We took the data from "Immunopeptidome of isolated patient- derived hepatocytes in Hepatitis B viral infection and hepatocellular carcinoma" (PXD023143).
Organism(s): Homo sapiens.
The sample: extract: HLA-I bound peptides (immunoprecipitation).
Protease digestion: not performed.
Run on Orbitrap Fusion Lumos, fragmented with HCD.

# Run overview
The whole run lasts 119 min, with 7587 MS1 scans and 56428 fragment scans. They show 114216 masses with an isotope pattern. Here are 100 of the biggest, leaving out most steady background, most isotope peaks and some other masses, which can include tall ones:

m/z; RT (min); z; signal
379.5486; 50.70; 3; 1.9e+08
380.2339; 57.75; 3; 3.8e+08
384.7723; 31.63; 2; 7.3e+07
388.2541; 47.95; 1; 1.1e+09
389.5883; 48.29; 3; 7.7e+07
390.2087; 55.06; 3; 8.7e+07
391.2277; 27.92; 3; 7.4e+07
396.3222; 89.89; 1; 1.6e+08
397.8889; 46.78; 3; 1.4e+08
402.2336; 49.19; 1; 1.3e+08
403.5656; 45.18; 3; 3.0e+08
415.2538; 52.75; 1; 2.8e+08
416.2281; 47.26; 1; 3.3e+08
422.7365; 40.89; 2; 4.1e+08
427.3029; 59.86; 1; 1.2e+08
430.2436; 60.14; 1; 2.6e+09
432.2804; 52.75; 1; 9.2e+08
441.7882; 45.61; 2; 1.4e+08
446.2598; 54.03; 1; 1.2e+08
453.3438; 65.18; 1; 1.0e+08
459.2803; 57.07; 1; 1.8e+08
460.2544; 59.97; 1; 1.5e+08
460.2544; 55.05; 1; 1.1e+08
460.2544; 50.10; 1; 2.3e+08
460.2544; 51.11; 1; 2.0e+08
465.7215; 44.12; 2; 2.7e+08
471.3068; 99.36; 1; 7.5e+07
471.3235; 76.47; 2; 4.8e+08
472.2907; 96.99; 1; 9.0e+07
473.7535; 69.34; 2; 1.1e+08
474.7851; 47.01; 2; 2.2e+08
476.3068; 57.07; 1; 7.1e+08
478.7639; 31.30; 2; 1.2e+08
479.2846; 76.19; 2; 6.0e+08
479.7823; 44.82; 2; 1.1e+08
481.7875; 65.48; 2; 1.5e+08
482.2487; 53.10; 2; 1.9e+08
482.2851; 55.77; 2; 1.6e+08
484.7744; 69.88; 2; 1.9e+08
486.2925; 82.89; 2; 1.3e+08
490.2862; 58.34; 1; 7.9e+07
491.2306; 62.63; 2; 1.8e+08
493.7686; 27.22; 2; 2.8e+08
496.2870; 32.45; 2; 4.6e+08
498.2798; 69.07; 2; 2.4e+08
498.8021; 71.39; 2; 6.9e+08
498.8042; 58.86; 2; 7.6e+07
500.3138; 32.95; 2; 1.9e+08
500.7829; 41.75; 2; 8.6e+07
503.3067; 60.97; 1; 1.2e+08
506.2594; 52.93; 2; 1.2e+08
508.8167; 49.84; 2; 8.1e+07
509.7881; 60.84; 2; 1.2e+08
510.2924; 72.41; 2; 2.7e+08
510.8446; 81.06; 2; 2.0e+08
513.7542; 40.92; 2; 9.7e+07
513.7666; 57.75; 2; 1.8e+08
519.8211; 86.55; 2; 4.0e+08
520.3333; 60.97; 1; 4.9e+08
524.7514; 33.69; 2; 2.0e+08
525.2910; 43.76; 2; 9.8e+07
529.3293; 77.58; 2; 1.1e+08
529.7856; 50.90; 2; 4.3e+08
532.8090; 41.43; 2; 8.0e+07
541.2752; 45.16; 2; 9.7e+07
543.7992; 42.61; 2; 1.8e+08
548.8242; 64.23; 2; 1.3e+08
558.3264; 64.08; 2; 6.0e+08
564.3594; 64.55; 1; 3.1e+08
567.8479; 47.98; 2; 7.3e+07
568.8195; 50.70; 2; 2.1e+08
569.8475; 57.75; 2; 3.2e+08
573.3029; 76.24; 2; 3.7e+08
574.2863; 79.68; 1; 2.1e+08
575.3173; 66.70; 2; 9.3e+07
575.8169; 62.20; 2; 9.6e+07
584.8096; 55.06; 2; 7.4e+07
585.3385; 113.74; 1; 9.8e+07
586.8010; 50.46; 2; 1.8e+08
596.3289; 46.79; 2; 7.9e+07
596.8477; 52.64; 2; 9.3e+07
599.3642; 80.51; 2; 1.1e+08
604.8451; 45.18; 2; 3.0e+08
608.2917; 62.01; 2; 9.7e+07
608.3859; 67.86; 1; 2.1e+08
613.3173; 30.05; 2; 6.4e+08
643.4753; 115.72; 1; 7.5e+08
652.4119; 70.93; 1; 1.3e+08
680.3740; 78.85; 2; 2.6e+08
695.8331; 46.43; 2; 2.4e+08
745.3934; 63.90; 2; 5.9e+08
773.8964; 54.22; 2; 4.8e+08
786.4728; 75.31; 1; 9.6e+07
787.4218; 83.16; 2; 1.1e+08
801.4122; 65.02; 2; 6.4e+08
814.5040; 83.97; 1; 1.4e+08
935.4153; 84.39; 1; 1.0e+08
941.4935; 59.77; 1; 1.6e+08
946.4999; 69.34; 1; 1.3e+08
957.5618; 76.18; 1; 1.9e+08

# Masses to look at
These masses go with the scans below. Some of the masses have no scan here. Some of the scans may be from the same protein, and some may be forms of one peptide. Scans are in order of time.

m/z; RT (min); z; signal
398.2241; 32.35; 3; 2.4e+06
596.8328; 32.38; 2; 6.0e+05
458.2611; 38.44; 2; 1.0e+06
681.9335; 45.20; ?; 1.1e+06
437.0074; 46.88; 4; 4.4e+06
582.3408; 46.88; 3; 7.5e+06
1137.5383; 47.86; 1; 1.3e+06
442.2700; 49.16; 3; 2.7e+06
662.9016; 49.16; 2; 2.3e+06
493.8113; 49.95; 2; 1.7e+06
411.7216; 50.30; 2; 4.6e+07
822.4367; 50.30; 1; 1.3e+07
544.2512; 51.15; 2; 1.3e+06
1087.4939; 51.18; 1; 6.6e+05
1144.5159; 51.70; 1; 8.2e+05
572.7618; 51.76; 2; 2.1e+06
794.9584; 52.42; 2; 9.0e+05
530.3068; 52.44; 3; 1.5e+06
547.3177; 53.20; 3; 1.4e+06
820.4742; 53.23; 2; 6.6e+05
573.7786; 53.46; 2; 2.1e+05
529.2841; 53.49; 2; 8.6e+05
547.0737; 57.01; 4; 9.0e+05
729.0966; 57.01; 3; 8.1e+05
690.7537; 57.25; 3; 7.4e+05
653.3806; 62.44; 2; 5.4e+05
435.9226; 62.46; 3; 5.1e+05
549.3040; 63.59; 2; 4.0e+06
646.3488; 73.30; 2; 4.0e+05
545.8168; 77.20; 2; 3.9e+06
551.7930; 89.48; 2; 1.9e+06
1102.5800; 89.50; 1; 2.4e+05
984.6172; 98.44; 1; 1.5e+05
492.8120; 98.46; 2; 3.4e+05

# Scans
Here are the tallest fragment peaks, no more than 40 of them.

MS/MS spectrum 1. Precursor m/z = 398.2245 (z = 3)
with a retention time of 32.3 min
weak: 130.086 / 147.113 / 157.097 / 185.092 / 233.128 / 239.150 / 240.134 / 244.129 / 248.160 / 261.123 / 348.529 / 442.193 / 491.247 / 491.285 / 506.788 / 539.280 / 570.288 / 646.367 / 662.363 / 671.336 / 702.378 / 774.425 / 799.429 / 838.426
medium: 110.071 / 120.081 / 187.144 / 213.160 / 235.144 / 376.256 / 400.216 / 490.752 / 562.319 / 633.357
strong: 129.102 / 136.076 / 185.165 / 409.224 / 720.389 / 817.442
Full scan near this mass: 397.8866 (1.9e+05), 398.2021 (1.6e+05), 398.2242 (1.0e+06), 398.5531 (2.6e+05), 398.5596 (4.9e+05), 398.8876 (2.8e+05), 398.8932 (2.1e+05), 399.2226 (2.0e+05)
Matched peaks:
ion	m/z
y(1)-H2O	129.10
y(1)-NH3	130.09
imm. Y	136.08
y(1)	147.11
int(PS-CO)	157.10
int(PS)	185.09
a(2)	185.17
b(2)	213.16
int(YP-CO)	233.13
int(DK)	244.13
y(2)	248.16
int(YP)	261.12
y(3)	376.26
y(8)-H2O²⁺	400.22
y(8)²⁺	409.22
int(PSAAD)	442.19
y(9)²⁺	490.75
y(4)	491.29
y(5)	562.32
int(PSAADK)	570.29
y(6)	633.36
b(7)	702.38
y(7)	720.39
y(8)-H2O	799.43
y(8)	817.44
Candidate: IVYPSAADKTK
Reliability: 0.99

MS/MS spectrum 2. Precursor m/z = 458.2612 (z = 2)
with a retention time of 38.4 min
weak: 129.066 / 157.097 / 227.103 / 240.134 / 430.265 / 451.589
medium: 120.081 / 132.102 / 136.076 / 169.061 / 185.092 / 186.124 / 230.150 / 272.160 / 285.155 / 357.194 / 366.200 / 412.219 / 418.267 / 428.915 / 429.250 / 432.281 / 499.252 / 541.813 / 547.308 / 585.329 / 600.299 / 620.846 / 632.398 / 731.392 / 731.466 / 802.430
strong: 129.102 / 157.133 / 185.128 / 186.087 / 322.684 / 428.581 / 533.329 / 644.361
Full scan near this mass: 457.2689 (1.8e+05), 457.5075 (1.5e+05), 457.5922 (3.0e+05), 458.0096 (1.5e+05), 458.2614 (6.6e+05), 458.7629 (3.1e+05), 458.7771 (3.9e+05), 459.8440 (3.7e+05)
Matched peaks:
ion	m/z
y(1)	132.10
a(2)	157.13
b(2)	185.13
b(3)	272.16
y(6)²⁺	322.68
y(7)-H2O²⁺	357.19
y(7)²⁺	366.20
int(PEGK)	412.22
y(4)	418.27
y(5)	547.31
y(6)	644.36
y(7)	731.39
y(8)	802.43
Candidate: LASPEGKTL
Reliability: 0.99
Likely also present: GQVVTKTAL (2+, m/z 458.78): b(2) 186.09, b(3) 285.16, y(4) 432.28, y(5) 533.33, y(6) 632.40, y(7) 731.47

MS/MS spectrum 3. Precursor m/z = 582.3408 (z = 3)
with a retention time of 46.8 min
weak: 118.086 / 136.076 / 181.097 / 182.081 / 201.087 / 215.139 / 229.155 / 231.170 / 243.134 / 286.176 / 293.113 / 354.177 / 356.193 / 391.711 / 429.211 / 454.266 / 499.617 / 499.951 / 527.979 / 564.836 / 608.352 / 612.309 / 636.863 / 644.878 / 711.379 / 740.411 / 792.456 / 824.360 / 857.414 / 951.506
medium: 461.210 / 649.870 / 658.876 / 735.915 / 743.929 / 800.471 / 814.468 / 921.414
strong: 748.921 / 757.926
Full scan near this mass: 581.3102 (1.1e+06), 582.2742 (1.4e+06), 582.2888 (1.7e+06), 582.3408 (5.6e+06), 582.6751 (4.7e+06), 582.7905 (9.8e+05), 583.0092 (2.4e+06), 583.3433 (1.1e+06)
Matched peaks:
ion	m/z
y(1)	118.09
imm. Y	136.08
int(TL)	215.14
y(2)	231.17
b(9)²⁺	564.84
b(10)²⁺	608.35
b(11)-H2O²⁺	649.87
b(11)²⁺	658.88
b(13)-H2O²⁺	748.92
b(13)²⁺	757.93
b(14)²⁺	814.47
Candidate: RYTRKVPQVSTPTLV
Reliability: 0.90

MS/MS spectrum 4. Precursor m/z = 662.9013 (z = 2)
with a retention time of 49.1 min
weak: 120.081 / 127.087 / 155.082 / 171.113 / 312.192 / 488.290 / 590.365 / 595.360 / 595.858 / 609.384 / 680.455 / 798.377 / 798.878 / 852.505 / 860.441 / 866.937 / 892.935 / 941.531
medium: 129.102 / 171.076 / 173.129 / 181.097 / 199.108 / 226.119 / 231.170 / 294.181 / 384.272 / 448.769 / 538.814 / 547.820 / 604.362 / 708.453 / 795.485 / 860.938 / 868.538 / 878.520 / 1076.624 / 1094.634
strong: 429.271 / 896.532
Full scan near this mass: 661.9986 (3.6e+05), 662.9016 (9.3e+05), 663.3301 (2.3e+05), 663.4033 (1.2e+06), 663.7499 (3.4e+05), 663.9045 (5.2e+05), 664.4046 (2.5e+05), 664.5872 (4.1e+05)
Relative to scan 3, this peptide measures about 420.21 Da lighter. Recurring here: scan 3's y(2). Shifted by that mass, divided by the ion's charge: that scan's b(11)²⁺ to 448.77 (b(8)²⁺ here), b(13)²⁺ to 547.82 (b(10)²⁺ here), b(14)²⁺ to 604.36 (b(11)²⁺ here).
Matched peaks:
ion	m/z
int(TP-CO)	171.11
int(TP-H2O)	181.10
int(TP)	199.11
int(PQ)	226.12
y(2)	231.17
int(PTL-H2O)	294.18
int(PTL)	312.19
b(3)	384.27
y(4)	429.27
b(8)²⁺	448.77
b(9)-H2O²⁺	488.29
b(10)-H2O²⁺	538.81
b(10)²⁺	547.82
b(11)-H2O²⁺	595.36
b(11)-H2O²⁺ iso1	595.86
b(11)²⁺	604.36
b(5)	609.38
a(6)	680.46
b(6)	708.45
b(7)	795.49
a(8)	868.54
b(8)-H2O	878.52
b(8)	896.53
y(9)	941.53
b(10)-H2O	1076.62
b(10)	1094.63
Candidate: RKVPQVSTPTLV
Reliability: 0.99

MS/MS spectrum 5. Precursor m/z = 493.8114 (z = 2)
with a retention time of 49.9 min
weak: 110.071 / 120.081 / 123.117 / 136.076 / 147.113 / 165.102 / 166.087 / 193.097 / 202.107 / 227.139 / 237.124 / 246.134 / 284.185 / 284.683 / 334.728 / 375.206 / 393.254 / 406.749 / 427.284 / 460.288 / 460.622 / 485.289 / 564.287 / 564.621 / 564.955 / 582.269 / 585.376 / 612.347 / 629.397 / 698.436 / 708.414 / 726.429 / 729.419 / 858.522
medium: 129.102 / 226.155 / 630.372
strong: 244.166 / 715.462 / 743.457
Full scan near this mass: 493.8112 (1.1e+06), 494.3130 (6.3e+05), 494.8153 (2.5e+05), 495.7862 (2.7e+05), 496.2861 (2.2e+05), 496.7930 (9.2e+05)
Matched peaks:
ion	m/z
imm. F	120.08
y(1)-H2O	129.10
y(1)	147.11
y(2)-H2O	226.16
y(2)-NH3	227.14
y(2)	244.17
parent-NH3²⁺	485.29
b(6)	630.37
a(7)	715.46
b(7)-NH3	726.43
b(7)	743.46
Candidate: RLFVGGIPK
Reliability: 0.90

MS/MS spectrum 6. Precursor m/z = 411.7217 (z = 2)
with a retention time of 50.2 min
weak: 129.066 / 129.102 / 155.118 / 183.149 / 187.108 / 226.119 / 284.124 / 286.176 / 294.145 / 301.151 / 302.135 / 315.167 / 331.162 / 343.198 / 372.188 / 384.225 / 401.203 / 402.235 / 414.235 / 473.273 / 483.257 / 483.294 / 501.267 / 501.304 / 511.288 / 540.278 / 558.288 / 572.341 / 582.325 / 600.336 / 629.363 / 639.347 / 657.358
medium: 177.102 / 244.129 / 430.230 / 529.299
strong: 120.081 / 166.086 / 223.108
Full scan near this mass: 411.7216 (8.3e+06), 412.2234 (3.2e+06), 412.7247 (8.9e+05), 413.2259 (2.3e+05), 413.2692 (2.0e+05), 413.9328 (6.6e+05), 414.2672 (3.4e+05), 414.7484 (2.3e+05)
Matched peaks:
ion	m/z
imm. F	120.08
int(AG)	129.07
y(1)	166.09
int(SV)	187.11
y(2)	223.11
b(2)-H2O	226.12
b(2)	244.13
int(DSV-H2O)	284.12
int(SVV)	286.18
y(3)	294.15
int(DSV)	302.14
b(3)	331.16
int(DSVV)	401.20
a(4)	402.24
b(4)	430.23
a(5)	501.30
b(5)-H2O	511.29
b(5)	529.30
a(6)	572.34
b(6)-H2O	582.33
b(6)	600.34
a(7)	629.36
b(7)-H2O	639.35
b(7)	657.36
Candidate: KDSVVAGF
Reliability: 0.99

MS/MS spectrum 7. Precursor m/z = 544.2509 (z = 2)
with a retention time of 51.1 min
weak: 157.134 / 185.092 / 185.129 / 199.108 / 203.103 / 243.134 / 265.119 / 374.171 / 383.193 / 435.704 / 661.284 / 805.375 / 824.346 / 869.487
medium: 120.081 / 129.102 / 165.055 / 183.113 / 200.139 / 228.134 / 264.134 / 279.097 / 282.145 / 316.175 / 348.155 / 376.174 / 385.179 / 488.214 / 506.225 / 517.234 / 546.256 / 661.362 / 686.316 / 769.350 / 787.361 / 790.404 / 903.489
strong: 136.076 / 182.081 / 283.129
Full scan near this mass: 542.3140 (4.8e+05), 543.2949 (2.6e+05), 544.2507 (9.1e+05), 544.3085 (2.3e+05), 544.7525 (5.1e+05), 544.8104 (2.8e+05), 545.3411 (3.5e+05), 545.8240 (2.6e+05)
Matched peaks:
ion	m/z
imm. Y	136.08
y(1)	182.08
int(TT-H2O)	185.09
int(PT)	199.11
a(2)	200.14
int(TT)	203.10
b(2)	228.13
y(2)-H2O	265.12
int(YD)	279.10
y(2)	283.13
b(3)-NH3	374.17
b(4)-H2O	488.21
b(4)	506.23
b(6)-H2O	686.32
b(7)-H2O	787.36
b(7)	805.38
Candidate: QVYDPTTTY
Reliability: 0.99

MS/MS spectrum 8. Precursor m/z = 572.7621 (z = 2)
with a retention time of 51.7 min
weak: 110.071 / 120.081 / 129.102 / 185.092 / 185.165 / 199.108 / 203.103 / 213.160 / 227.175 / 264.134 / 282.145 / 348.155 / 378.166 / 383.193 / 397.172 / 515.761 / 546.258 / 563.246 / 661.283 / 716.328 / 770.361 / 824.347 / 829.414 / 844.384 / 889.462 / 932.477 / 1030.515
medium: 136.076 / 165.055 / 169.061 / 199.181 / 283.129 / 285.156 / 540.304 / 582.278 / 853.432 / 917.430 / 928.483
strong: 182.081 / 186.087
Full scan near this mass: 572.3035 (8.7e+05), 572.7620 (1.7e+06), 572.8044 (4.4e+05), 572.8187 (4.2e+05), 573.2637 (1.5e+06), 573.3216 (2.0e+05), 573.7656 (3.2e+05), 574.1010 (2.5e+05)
Relative to scan 7, the neutral mass is about 57.02 Da heavier. Shared peaks include that scan's y(1) and y(2). Moved by the same mass: scan 7's b(2) to 285.16 (b(3) here), b(4) to 563.25 (b(5) here).
Matched peaks:
ion	m/z
imm. Y	136.08
b(2)-NH3	169.06
y(1)	182.08
int(TT-H2O)	185.09
b(2)	186.09
int(PT)	199.11
int(TT)	203.10
y(2)	283.13
b(3)	285.16
int(VYD)	378.17
b(5)	563.25
y(5)	582.28
b(8)-H2O	844.38
Candidate: GQVYDPTTTY
Reliability: 0.99

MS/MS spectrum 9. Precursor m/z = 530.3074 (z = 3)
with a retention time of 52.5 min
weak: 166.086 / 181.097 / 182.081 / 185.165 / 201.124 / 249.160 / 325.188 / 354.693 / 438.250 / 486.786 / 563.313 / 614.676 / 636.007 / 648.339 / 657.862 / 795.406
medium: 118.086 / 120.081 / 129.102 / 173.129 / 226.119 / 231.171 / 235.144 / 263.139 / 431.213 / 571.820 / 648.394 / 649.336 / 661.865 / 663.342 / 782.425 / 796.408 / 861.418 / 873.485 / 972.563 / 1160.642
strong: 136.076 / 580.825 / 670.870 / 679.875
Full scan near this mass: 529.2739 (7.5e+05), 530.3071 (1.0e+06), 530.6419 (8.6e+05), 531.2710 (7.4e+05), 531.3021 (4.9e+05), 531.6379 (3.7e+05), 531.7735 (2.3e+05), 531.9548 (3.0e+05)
Relative to scan 3, this peptide measures about 156.10 Da lighter. Recurring here: scan 3's y(1) and y(2). Shifted by that mass, divided by the ion's charge: scan 3's b(9)²⁺ to 486.79 (b(8)²⁺ here), b(11)²⁺ to 580.83 (b(10)²⁺ here), b(13)²⁺ to 679.88 (b(12)²⁺ here).
Matched peaks:
ion	m/z
y(1)	118.09
imm. Y	136.08
int(PQ)	226.12
y(2)	231.17
int(VPQ)	325.19
b(8)²⁺	486.79
b(10)-H2O²⁺	571.82
b(10)²⁺	580.83
b(12)-H2O²⁺	670.87
b(12)²⁺	679.88
b(8)	972.56
b(10)	1160.64
Candidate: YTRKVPQVSTPTLV
Reliability: 0.90

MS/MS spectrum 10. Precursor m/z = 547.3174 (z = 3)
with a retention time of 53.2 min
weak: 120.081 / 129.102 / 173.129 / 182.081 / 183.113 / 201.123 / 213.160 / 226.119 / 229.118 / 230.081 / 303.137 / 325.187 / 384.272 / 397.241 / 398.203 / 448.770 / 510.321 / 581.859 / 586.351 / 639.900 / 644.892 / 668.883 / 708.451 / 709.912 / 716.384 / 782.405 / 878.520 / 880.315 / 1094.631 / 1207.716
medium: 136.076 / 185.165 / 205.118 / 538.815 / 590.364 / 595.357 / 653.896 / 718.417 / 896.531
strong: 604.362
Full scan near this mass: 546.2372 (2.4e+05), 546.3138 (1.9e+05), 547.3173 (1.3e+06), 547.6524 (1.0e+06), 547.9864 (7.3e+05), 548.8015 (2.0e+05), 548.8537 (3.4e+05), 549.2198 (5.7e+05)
Compared with scan 4, this peptide measures about 315.14 Da heavier. Recurring here: scan 4's b(3), b(6), b(8), b(8)²⁺, b(10) and b(11)²⁺.
Matched peaks:
ion	m/z
int(LV-CO)	185.17
int(VE-CO)	201.12
y(2)	205.12
int(LV)	213.16
int(PQ)	226.12
int(VE)	229.12
int(VPQ)	325.19
b(3)	384.27
b(8)²⁺	448.77
b(10)-H2O²⁺	538.82
b(11)-H2O²⁺	595.36
b(11)²⁺	604.36
b(12)-H2O²⁺	644.89
b(12)²⁺	653.90
b(6)	708.45
b(13)²⁺	718.42
b(8)-H2O	878.52
b(8)	896.53
b(10)	1094.63
b(11)	1207.72
Candidate: RKVPQVSTPTLVEVS
Reliability: 0.99

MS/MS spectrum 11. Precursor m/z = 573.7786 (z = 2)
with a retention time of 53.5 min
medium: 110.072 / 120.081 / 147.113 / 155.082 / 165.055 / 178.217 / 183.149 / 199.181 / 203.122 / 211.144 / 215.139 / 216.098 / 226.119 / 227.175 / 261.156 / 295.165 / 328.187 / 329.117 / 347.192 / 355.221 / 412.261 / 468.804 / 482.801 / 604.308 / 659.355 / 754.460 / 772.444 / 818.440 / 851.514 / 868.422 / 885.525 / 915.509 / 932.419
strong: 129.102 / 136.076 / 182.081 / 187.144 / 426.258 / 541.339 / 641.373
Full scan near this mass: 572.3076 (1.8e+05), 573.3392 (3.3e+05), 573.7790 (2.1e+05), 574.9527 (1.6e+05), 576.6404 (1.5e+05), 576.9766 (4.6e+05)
Matched peaks:
ion	m/z
imm. F	120.08
imm. Y	136.08
y(1)	182.08
a(2)	187.14
b(2)	215.14
y(2)	329.12
b(7)	818.44
y(7)-CH4SO	868.42
y(7)	932.42
Candidate: TLKQFAEM[Oxidation]Y
Reliability: 0.90

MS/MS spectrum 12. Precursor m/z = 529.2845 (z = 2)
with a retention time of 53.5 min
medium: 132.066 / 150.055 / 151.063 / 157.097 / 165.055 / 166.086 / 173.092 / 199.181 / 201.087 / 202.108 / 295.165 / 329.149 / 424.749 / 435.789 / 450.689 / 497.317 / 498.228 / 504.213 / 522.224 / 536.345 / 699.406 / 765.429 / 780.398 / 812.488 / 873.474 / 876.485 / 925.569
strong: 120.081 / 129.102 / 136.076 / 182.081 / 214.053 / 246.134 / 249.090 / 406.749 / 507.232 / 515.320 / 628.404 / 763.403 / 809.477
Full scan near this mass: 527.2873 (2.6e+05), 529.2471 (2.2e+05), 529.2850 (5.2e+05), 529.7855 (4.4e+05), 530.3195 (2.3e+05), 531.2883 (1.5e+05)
Matched peaks:
ion	m/z
imm. Y	136.08
y(1)	182.08
b(2)	249.09
y(2)	295.17
b(5)-H2O	504.21
b(5)	522.22
y(4)	536.35
b(7)-CH4SO	699.41
b(7)	763.40
y(7)	809.48
b(8)-CH4SO	812.49
b(8)	876.49
Candidate: TM[Oxidation]SSVKILY
Reliability: 0.99

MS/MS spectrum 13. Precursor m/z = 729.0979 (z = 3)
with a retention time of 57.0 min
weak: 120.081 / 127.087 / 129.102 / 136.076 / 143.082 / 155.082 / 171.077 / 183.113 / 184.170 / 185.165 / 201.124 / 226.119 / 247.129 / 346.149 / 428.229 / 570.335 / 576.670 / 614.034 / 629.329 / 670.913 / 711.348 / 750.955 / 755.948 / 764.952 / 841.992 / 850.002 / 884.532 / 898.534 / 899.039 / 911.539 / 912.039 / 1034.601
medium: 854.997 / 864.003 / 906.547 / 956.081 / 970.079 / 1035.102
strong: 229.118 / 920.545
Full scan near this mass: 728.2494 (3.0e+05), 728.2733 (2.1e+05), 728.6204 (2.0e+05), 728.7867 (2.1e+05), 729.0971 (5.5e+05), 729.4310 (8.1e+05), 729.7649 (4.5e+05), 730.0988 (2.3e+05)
Matched peaks:
ion	m/z
imm. Y	136.08
a(2)	185.17
int(PQ)	226.12
y(2)-H2O	229.12
y(2)	247.13
b(11)²⁺	670.91
b(13)-H2O²⁺	755.95
b(13)²⁺	764.95
b(15)-H2O²⁺	855.00
b(15)²⁺	864.00
b(16)-H2O²⁺	911.54
b(16)-NH3²⁺	912.04
b(16)²⁺	920.55
b(17)²⁺	970.08
b(18)²⁺	1034.60
b(18)²⁺ iso1	1035.10
Candidate: IVRYTRKVPQVSTPTLVEV
Reliability: 0.90

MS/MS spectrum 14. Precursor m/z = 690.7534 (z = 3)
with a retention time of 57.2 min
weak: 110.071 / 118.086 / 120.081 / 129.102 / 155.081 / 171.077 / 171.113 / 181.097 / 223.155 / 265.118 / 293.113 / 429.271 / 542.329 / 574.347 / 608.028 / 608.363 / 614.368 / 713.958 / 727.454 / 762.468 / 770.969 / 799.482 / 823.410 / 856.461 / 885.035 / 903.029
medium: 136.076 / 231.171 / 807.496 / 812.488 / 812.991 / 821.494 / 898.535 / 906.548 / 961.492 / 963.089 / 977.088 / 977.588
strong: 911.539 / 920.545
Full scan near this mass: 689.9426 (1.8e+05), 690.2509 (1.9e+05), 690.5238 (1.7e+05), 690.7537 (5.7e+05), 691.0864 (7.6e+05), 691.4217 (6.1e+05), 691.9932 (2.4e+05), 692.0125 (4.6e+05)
Compared with scan 3, this peptide measures about 325.24 Da heavier. Shared peaks include that scan's y(1) and y(2). Shifted by that mass, divided by the ion's charge: that scan's b(9)²⁺ to 727.45 (b(12)²⁺ here), b(10)²⁺ to 770.97 (b(13)²⁺ here), b(11)²⁺ to 821.49 (b(14)²⁺ here), b(13)²⁺ to 920.55 (b(16)²⁺ here), b(14)²⁺ to 977.09 (b(17)²⁺ here).
Matched peaks:
ion	m/z
y(1)	118.09
imm. Y	136.08
y(2)	231.17
int(YT)	265.12
y(4)	429.27
b(12)²⁺	727.45
b(13)²⁺	770.97
b(14)-H2O²⁺	812.49
b(14)-H2O²⁺ iso1	812.99
b(14)²⁺	821.49
b(16)-H2O²⁺	911.54
b(16)²⁺	920.55
b(17)²⁺	977.09
b(17)²⁺ iso1	977.59
Candidate: LIVRYTRKVPQVSTPTLV
Reliability: 0.90

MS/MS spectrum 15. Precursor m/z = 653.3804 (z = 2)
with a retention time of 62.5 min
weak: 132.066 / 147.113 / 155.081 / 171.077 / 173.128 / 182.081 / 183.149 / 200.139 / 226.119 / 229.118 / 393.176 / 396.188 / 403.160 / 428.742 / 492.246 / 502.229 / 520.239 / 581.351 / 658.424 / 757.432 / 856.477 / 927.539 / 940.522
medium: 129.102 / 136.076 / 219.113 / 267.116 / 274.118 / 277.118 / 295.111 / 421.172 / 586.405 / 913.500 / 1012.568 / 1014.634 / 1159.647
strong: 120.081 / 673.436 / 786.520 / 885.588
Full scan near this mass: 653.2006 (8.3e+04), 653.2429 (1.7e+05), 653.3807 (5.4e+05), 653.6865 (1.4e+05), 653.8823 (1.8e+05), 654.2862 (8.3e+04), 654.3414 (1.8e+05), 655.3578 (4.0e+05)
Matched peaks:
ion	m/z
imm. F	120.08
y(1)-H2O	129.10
y(1)	147.11
int(EV)	229.12
b(3)-H2O	274.12
int(FE)	277.12
a(4)	393.18
b(4)-H2O	403.16
b(4)	421.17
a(5)	492.25
b(5)-H2O	502.23
b(5)	520.24
y(10)²⁺	581.35
y(5)	586.41
y(6)	673.44
y(7)	786.52
y(8)	885.59
y(9)	1014.63
b(11)	1159.65
Candidate: GSFEVISGRLLK
Reliability: 0.99

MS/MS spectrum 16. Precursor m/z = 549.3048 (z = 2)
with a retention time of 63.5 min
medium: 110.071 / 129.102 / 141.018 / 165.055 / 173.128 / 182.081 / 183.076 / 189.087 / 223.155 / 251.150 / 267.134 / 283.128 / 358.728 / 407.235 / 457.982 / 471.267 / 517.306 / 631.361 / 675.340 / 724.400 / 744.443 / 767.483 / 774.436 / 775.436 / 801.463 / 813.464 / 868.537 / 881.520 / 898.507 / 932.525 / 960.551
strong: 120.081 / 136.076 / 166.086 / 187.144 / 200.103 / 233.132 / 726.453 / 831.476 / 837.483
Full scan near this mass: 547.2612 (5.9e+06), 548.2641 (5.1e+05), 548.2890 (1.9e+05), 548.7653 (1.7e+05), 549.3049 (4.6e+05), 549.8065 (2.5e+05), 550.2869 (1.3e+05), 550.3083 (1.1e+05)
Matched peaks:
ion	m/z
imm. F	120.08
y(1)	166.09
int(ST)	189.09
a(2)	233.13
y(2)	267.13
b(7)-H2O²⁺	407.24
parent-CH4SO²⁺	517.31
b(5)	631.36
y(6)	724.40
b(6)	744.44
b(7)-CH4SO	767.48
b(7)-H2O	813.46
b(7)	831.48
y(7)	837.48
b(8)	932.53
Candidate: M[Oxidation]IIRTLSTF
Reliability: 0.99

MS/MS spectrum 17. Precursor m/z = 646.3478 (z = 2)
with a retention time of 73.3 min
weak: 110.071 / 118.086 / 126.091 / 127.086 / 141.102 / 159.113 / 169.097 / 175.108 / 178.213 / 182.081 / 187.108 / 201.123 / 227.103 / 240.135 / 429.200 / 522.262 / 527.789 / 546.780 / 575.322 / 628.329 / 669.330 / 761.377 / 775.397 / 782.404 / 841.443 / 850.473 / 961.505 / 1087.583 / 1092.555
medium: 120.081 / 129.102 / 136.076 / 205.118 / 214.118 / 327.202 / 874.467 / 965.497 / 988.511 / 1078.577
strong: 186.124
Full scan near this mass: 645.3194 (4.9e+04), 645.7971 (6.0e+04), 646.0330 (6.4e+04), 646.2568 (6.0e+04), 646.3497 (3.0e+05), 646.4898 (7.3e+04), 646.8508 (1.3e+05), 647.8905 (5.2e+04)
Matched peaks:
ion	m/z
y(1)	118.09
imm. F	120.08
a(2)	186.12
y(2)-H2O	187.11
y(2)	205.12
b(2)	214.12
b(3)	327.20
int(LDAE)	429.20
b(8)	841.44
y(8)	850.47
y(9)	965.50
b(9)	988.51
y(10)	1078.58
b(10)	1087.58
Candidate: NVLDAEKAFVSV
Reliability: 0.99

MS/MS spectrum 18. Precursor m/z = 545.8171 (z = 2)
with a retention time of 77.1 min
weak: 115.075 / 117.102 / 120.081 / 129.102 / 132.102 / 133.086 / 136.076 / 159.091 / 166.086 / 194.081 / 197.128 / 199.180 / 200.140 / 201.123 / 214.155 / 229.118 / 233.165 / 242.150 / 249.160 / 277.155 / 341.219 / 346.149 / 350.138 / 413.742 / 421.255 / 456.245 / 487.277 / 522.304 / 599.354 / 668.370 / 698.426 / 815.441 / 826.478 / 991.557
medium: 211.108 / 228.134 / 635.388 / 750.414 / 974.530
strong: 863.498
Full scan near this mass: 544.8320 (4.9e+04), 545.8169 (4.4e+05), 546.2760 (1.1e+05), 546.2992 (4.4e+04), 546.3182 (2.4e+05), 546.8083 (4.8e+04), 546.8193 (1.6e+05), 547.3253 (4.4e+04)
Matched peaks:
ion	m/z
imm. F	120.08
y(1)	166.09
a(2)	200.14
int(ID-CO)	201.12
b(2)-NH3	211.11
int(QI-CO)	214.16
b(2)	228.13
int(ID)	229.12
int(QI)	242.15
b(3)	341.22
b(7)²⁺	413.74
y(3)	421.26
b(4)	456.25
y(8)-H2O²⁺	487.28
y(4)	522.30
y(5)	635.39
y(6)	750.41
b(7)	826.48
y(7)	863.50
y(8)-NH3	974.53
y(8)	991.56
Candidate: VQIDITRVF
Reliability: 0.99

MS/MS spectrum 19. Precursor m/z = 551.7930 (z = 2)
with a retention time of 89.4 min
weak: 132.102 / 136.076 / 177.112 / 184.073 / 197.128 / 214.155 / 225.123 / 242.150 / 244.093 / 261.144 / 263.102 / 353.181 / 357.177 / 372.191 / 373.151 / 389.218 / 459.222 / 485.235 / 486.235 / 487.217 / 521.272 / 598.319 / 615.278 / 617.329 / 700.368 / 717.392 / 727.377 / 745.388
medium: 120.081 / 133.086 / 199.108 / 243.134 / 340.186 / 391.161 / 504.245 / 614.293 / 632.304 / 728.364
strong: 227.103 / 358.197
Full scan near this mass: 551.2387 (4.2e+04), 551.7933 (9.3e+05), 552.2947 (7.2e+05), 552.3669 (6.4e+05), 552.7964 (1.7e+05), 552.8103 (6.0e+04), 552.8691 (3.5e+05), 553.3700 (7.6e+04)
Matched peaks:
ion	m/z
imm. F	120.08
y(1)	132.10
int(PE-CO)	199.11
a(2)	214.16
b(2)-NH3	225.12
int(PE)	227.10
b(2)	242.15
y(2)-H2O	243.13
int(DQ)	244.09
y(2)	261.14
int(FD)	263.10
y(3)-H2O	340.19
int(DQI)	357.18
y(3)	358.20
b(3)-NH3	372.19
b(3)	389.22
int(FDQ)	391.16
b(4)-H2O	486.24
b(4)-NH3	487.22
b(4)	504.25
b(5)-H2O	614.29
b(5)-NH3	615.28
b(5)	632.30
a(6)	717.39
b(6)-H2O	727.38
b(6)-NH3	728.36
b(6)	745.39
Candidate: QLFDQIPEL
Reliability: 0.99

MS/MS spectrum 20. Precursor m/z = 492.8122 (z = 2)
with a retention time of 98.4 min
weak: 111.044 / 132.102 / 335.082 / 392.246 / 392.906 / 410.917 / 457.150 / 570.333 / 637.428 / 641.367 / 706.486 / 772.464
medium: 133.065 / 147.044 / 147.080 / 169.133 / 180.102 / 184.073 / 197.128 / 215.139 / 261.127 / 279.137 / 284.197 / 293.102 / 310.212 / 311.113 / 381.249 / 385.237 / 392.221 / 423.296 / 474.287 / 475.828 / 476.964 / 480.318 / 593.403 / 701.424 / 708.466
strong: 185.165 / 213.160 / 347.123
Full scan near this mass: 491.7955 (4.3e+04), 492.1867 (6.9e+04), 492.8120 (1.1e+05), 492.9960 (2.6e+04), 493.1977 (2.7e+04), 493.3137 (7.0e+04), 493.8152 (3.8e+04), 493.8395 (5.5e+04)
Matched peaks:
ion	m/z
y(1)	132.10
a(2)	185.17
b(2)	213.16
y(2)-CH4SO	215.14
y(2)-H2O	261.13
y(2)	279.14
b(3)	284.20
int(PVI)	310.21
b(4)	381.25
y(3)	392.22
int(PVIL)	423.30
b(5)	480.32
int(PVILM[Oxidation])	570.33
b(6)	593.40
y(6)-CH4SO	637.43
y(6)	701.42
b(7)	706.49
y(7)-CH4SO	708.47
y(7)	772.46
Candidate: VLAPVILM[Oxidation]L
Reliability: 0.99

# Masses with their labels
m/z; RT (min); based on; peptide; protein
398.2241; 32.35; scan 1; IVYPSAADKTK; A1CF
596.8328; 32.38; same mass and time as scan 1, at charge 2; IVYPSAADKTK; A1CF
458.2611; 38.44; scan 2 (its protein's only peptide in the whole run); LASPEGKTL; TMED5 (rests on one peptide)
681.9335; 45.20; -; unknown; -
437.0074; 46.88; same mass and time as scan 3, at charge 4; RYTRKVPQVSTPTLV; ALB of Bos taurus, a contaminant
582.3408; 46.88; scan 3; RYTRKVPQVSTPTLV; ALB of Bos taurus, a contaminant
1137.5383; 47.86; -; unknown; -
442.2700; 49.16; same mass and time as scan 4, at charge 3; RKVPQVSTPTLV; ALB of Bos taurus, a contaminant
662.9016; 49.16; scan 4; RKVPQVSTPTLV; ALB of Bos taurus, a contaminant
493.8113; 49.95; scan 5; RLFVGGIPK; A1CF
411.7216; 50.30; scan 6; KDSVVAGF; EEF2
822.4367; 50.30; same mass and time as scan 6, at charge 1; KDSVVAGF; EEF2
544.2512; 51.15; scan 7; QVYDPTTTY; A1CF
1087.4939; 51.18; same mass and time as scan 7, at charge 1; QVYDPTTTY; A1CF
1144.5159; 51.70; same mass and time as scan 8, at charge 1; GQVYDPTTTY; A1CF
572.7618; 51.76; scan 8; GQVYDPTTTY; A1CF
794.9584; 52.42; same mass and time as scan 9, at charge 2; YTRKVPQVSTPTLV; ALB of Bos taurus, a contaminant
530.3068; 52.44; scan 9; YTRKVPQVSTPTLV; ALB of Bos taurus, a contaminant
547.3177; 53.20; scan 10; RKVPQVSTPTLVEVS; ALB of Bos taurus, a contaminant
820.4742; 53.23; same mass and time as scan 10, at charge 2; RKVPQVSTPTLVEVS; ALB of Bos taurus, a contaminant
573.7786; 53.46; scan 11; TLKQFAEM[Oxidation]Y; EEF2
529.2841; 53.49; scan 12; TM[Oxidation]SSVKILY; A1CF
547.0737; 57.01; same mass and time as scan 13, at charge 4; IVRYTRKVPQVSTPTLVEV; ALB of Bos taurus, a contaminant
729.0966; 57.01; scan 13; IVRYTRKVPQVSTPTLVEV; ALB of Bos taurus, a contaminant
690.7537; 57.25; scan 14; LIVRYTRKVPQVSTPTLV; ALB of Bos taurus, a contaminant
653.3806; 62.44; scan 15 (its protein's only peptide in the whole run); GSFEVISGRLLK; IDNK (rests on one peptide)
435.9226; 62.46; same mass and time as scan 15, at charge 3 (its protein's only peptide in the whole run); GSFEVISGRLLK; IDNK (rests on one peptide)
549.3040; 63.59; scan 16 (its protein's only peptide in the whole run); M[Oxidation]IIRTLSTF; RBP1 (rests on one peptide)
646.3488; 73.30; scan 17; NVLDAEKAFVSV; ABCC3
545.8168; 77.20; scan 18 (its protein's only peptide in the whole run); VQIDITRVF; NCKAP1 (rests on one peptide)
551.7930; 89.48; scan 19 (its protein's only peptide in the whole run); QLFDQIPEL; KDM8 (rests on one peptide)
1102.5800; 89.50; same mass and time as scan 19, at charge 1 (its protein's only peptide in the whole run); QLFDQIPEL; KDM8 (rests on one peptide)
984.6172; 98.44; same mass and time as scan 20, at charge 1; VLAPVILM[Oxidation]L; ABCC3
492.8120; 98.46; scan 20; VLAPVILM[Oxidation]L; ABCC3

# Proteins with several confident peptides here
- Scans 1, 5, 7, 8 and 12: 5 peptides of APOBEC1 complementation factor (A1CF, Q9NQ94). These scans cover residues 137-145, 167-177, 226-234 and 332-341 of its 594 residues.
- Scans 3, 4, 9, 10, 13 and 14: 6 peptides of Albumin (ALB, P02769, Bos taurus), a common contaminant. These scans cover residues 430-450 of its 607 residues.
- Scans 6 and 11: 2 peptides of Elongation factor 2 (EEF2, P13639). These scans cover residues 224-232 and 676-683 of its 858 residues.
- Scans 17 and 20: 2 peptides of ATP-binding cassette sub-family C member 3 (ABCC3, O15438). These scans cover residues 561-572 and 1082-1090 of its 1527 residues.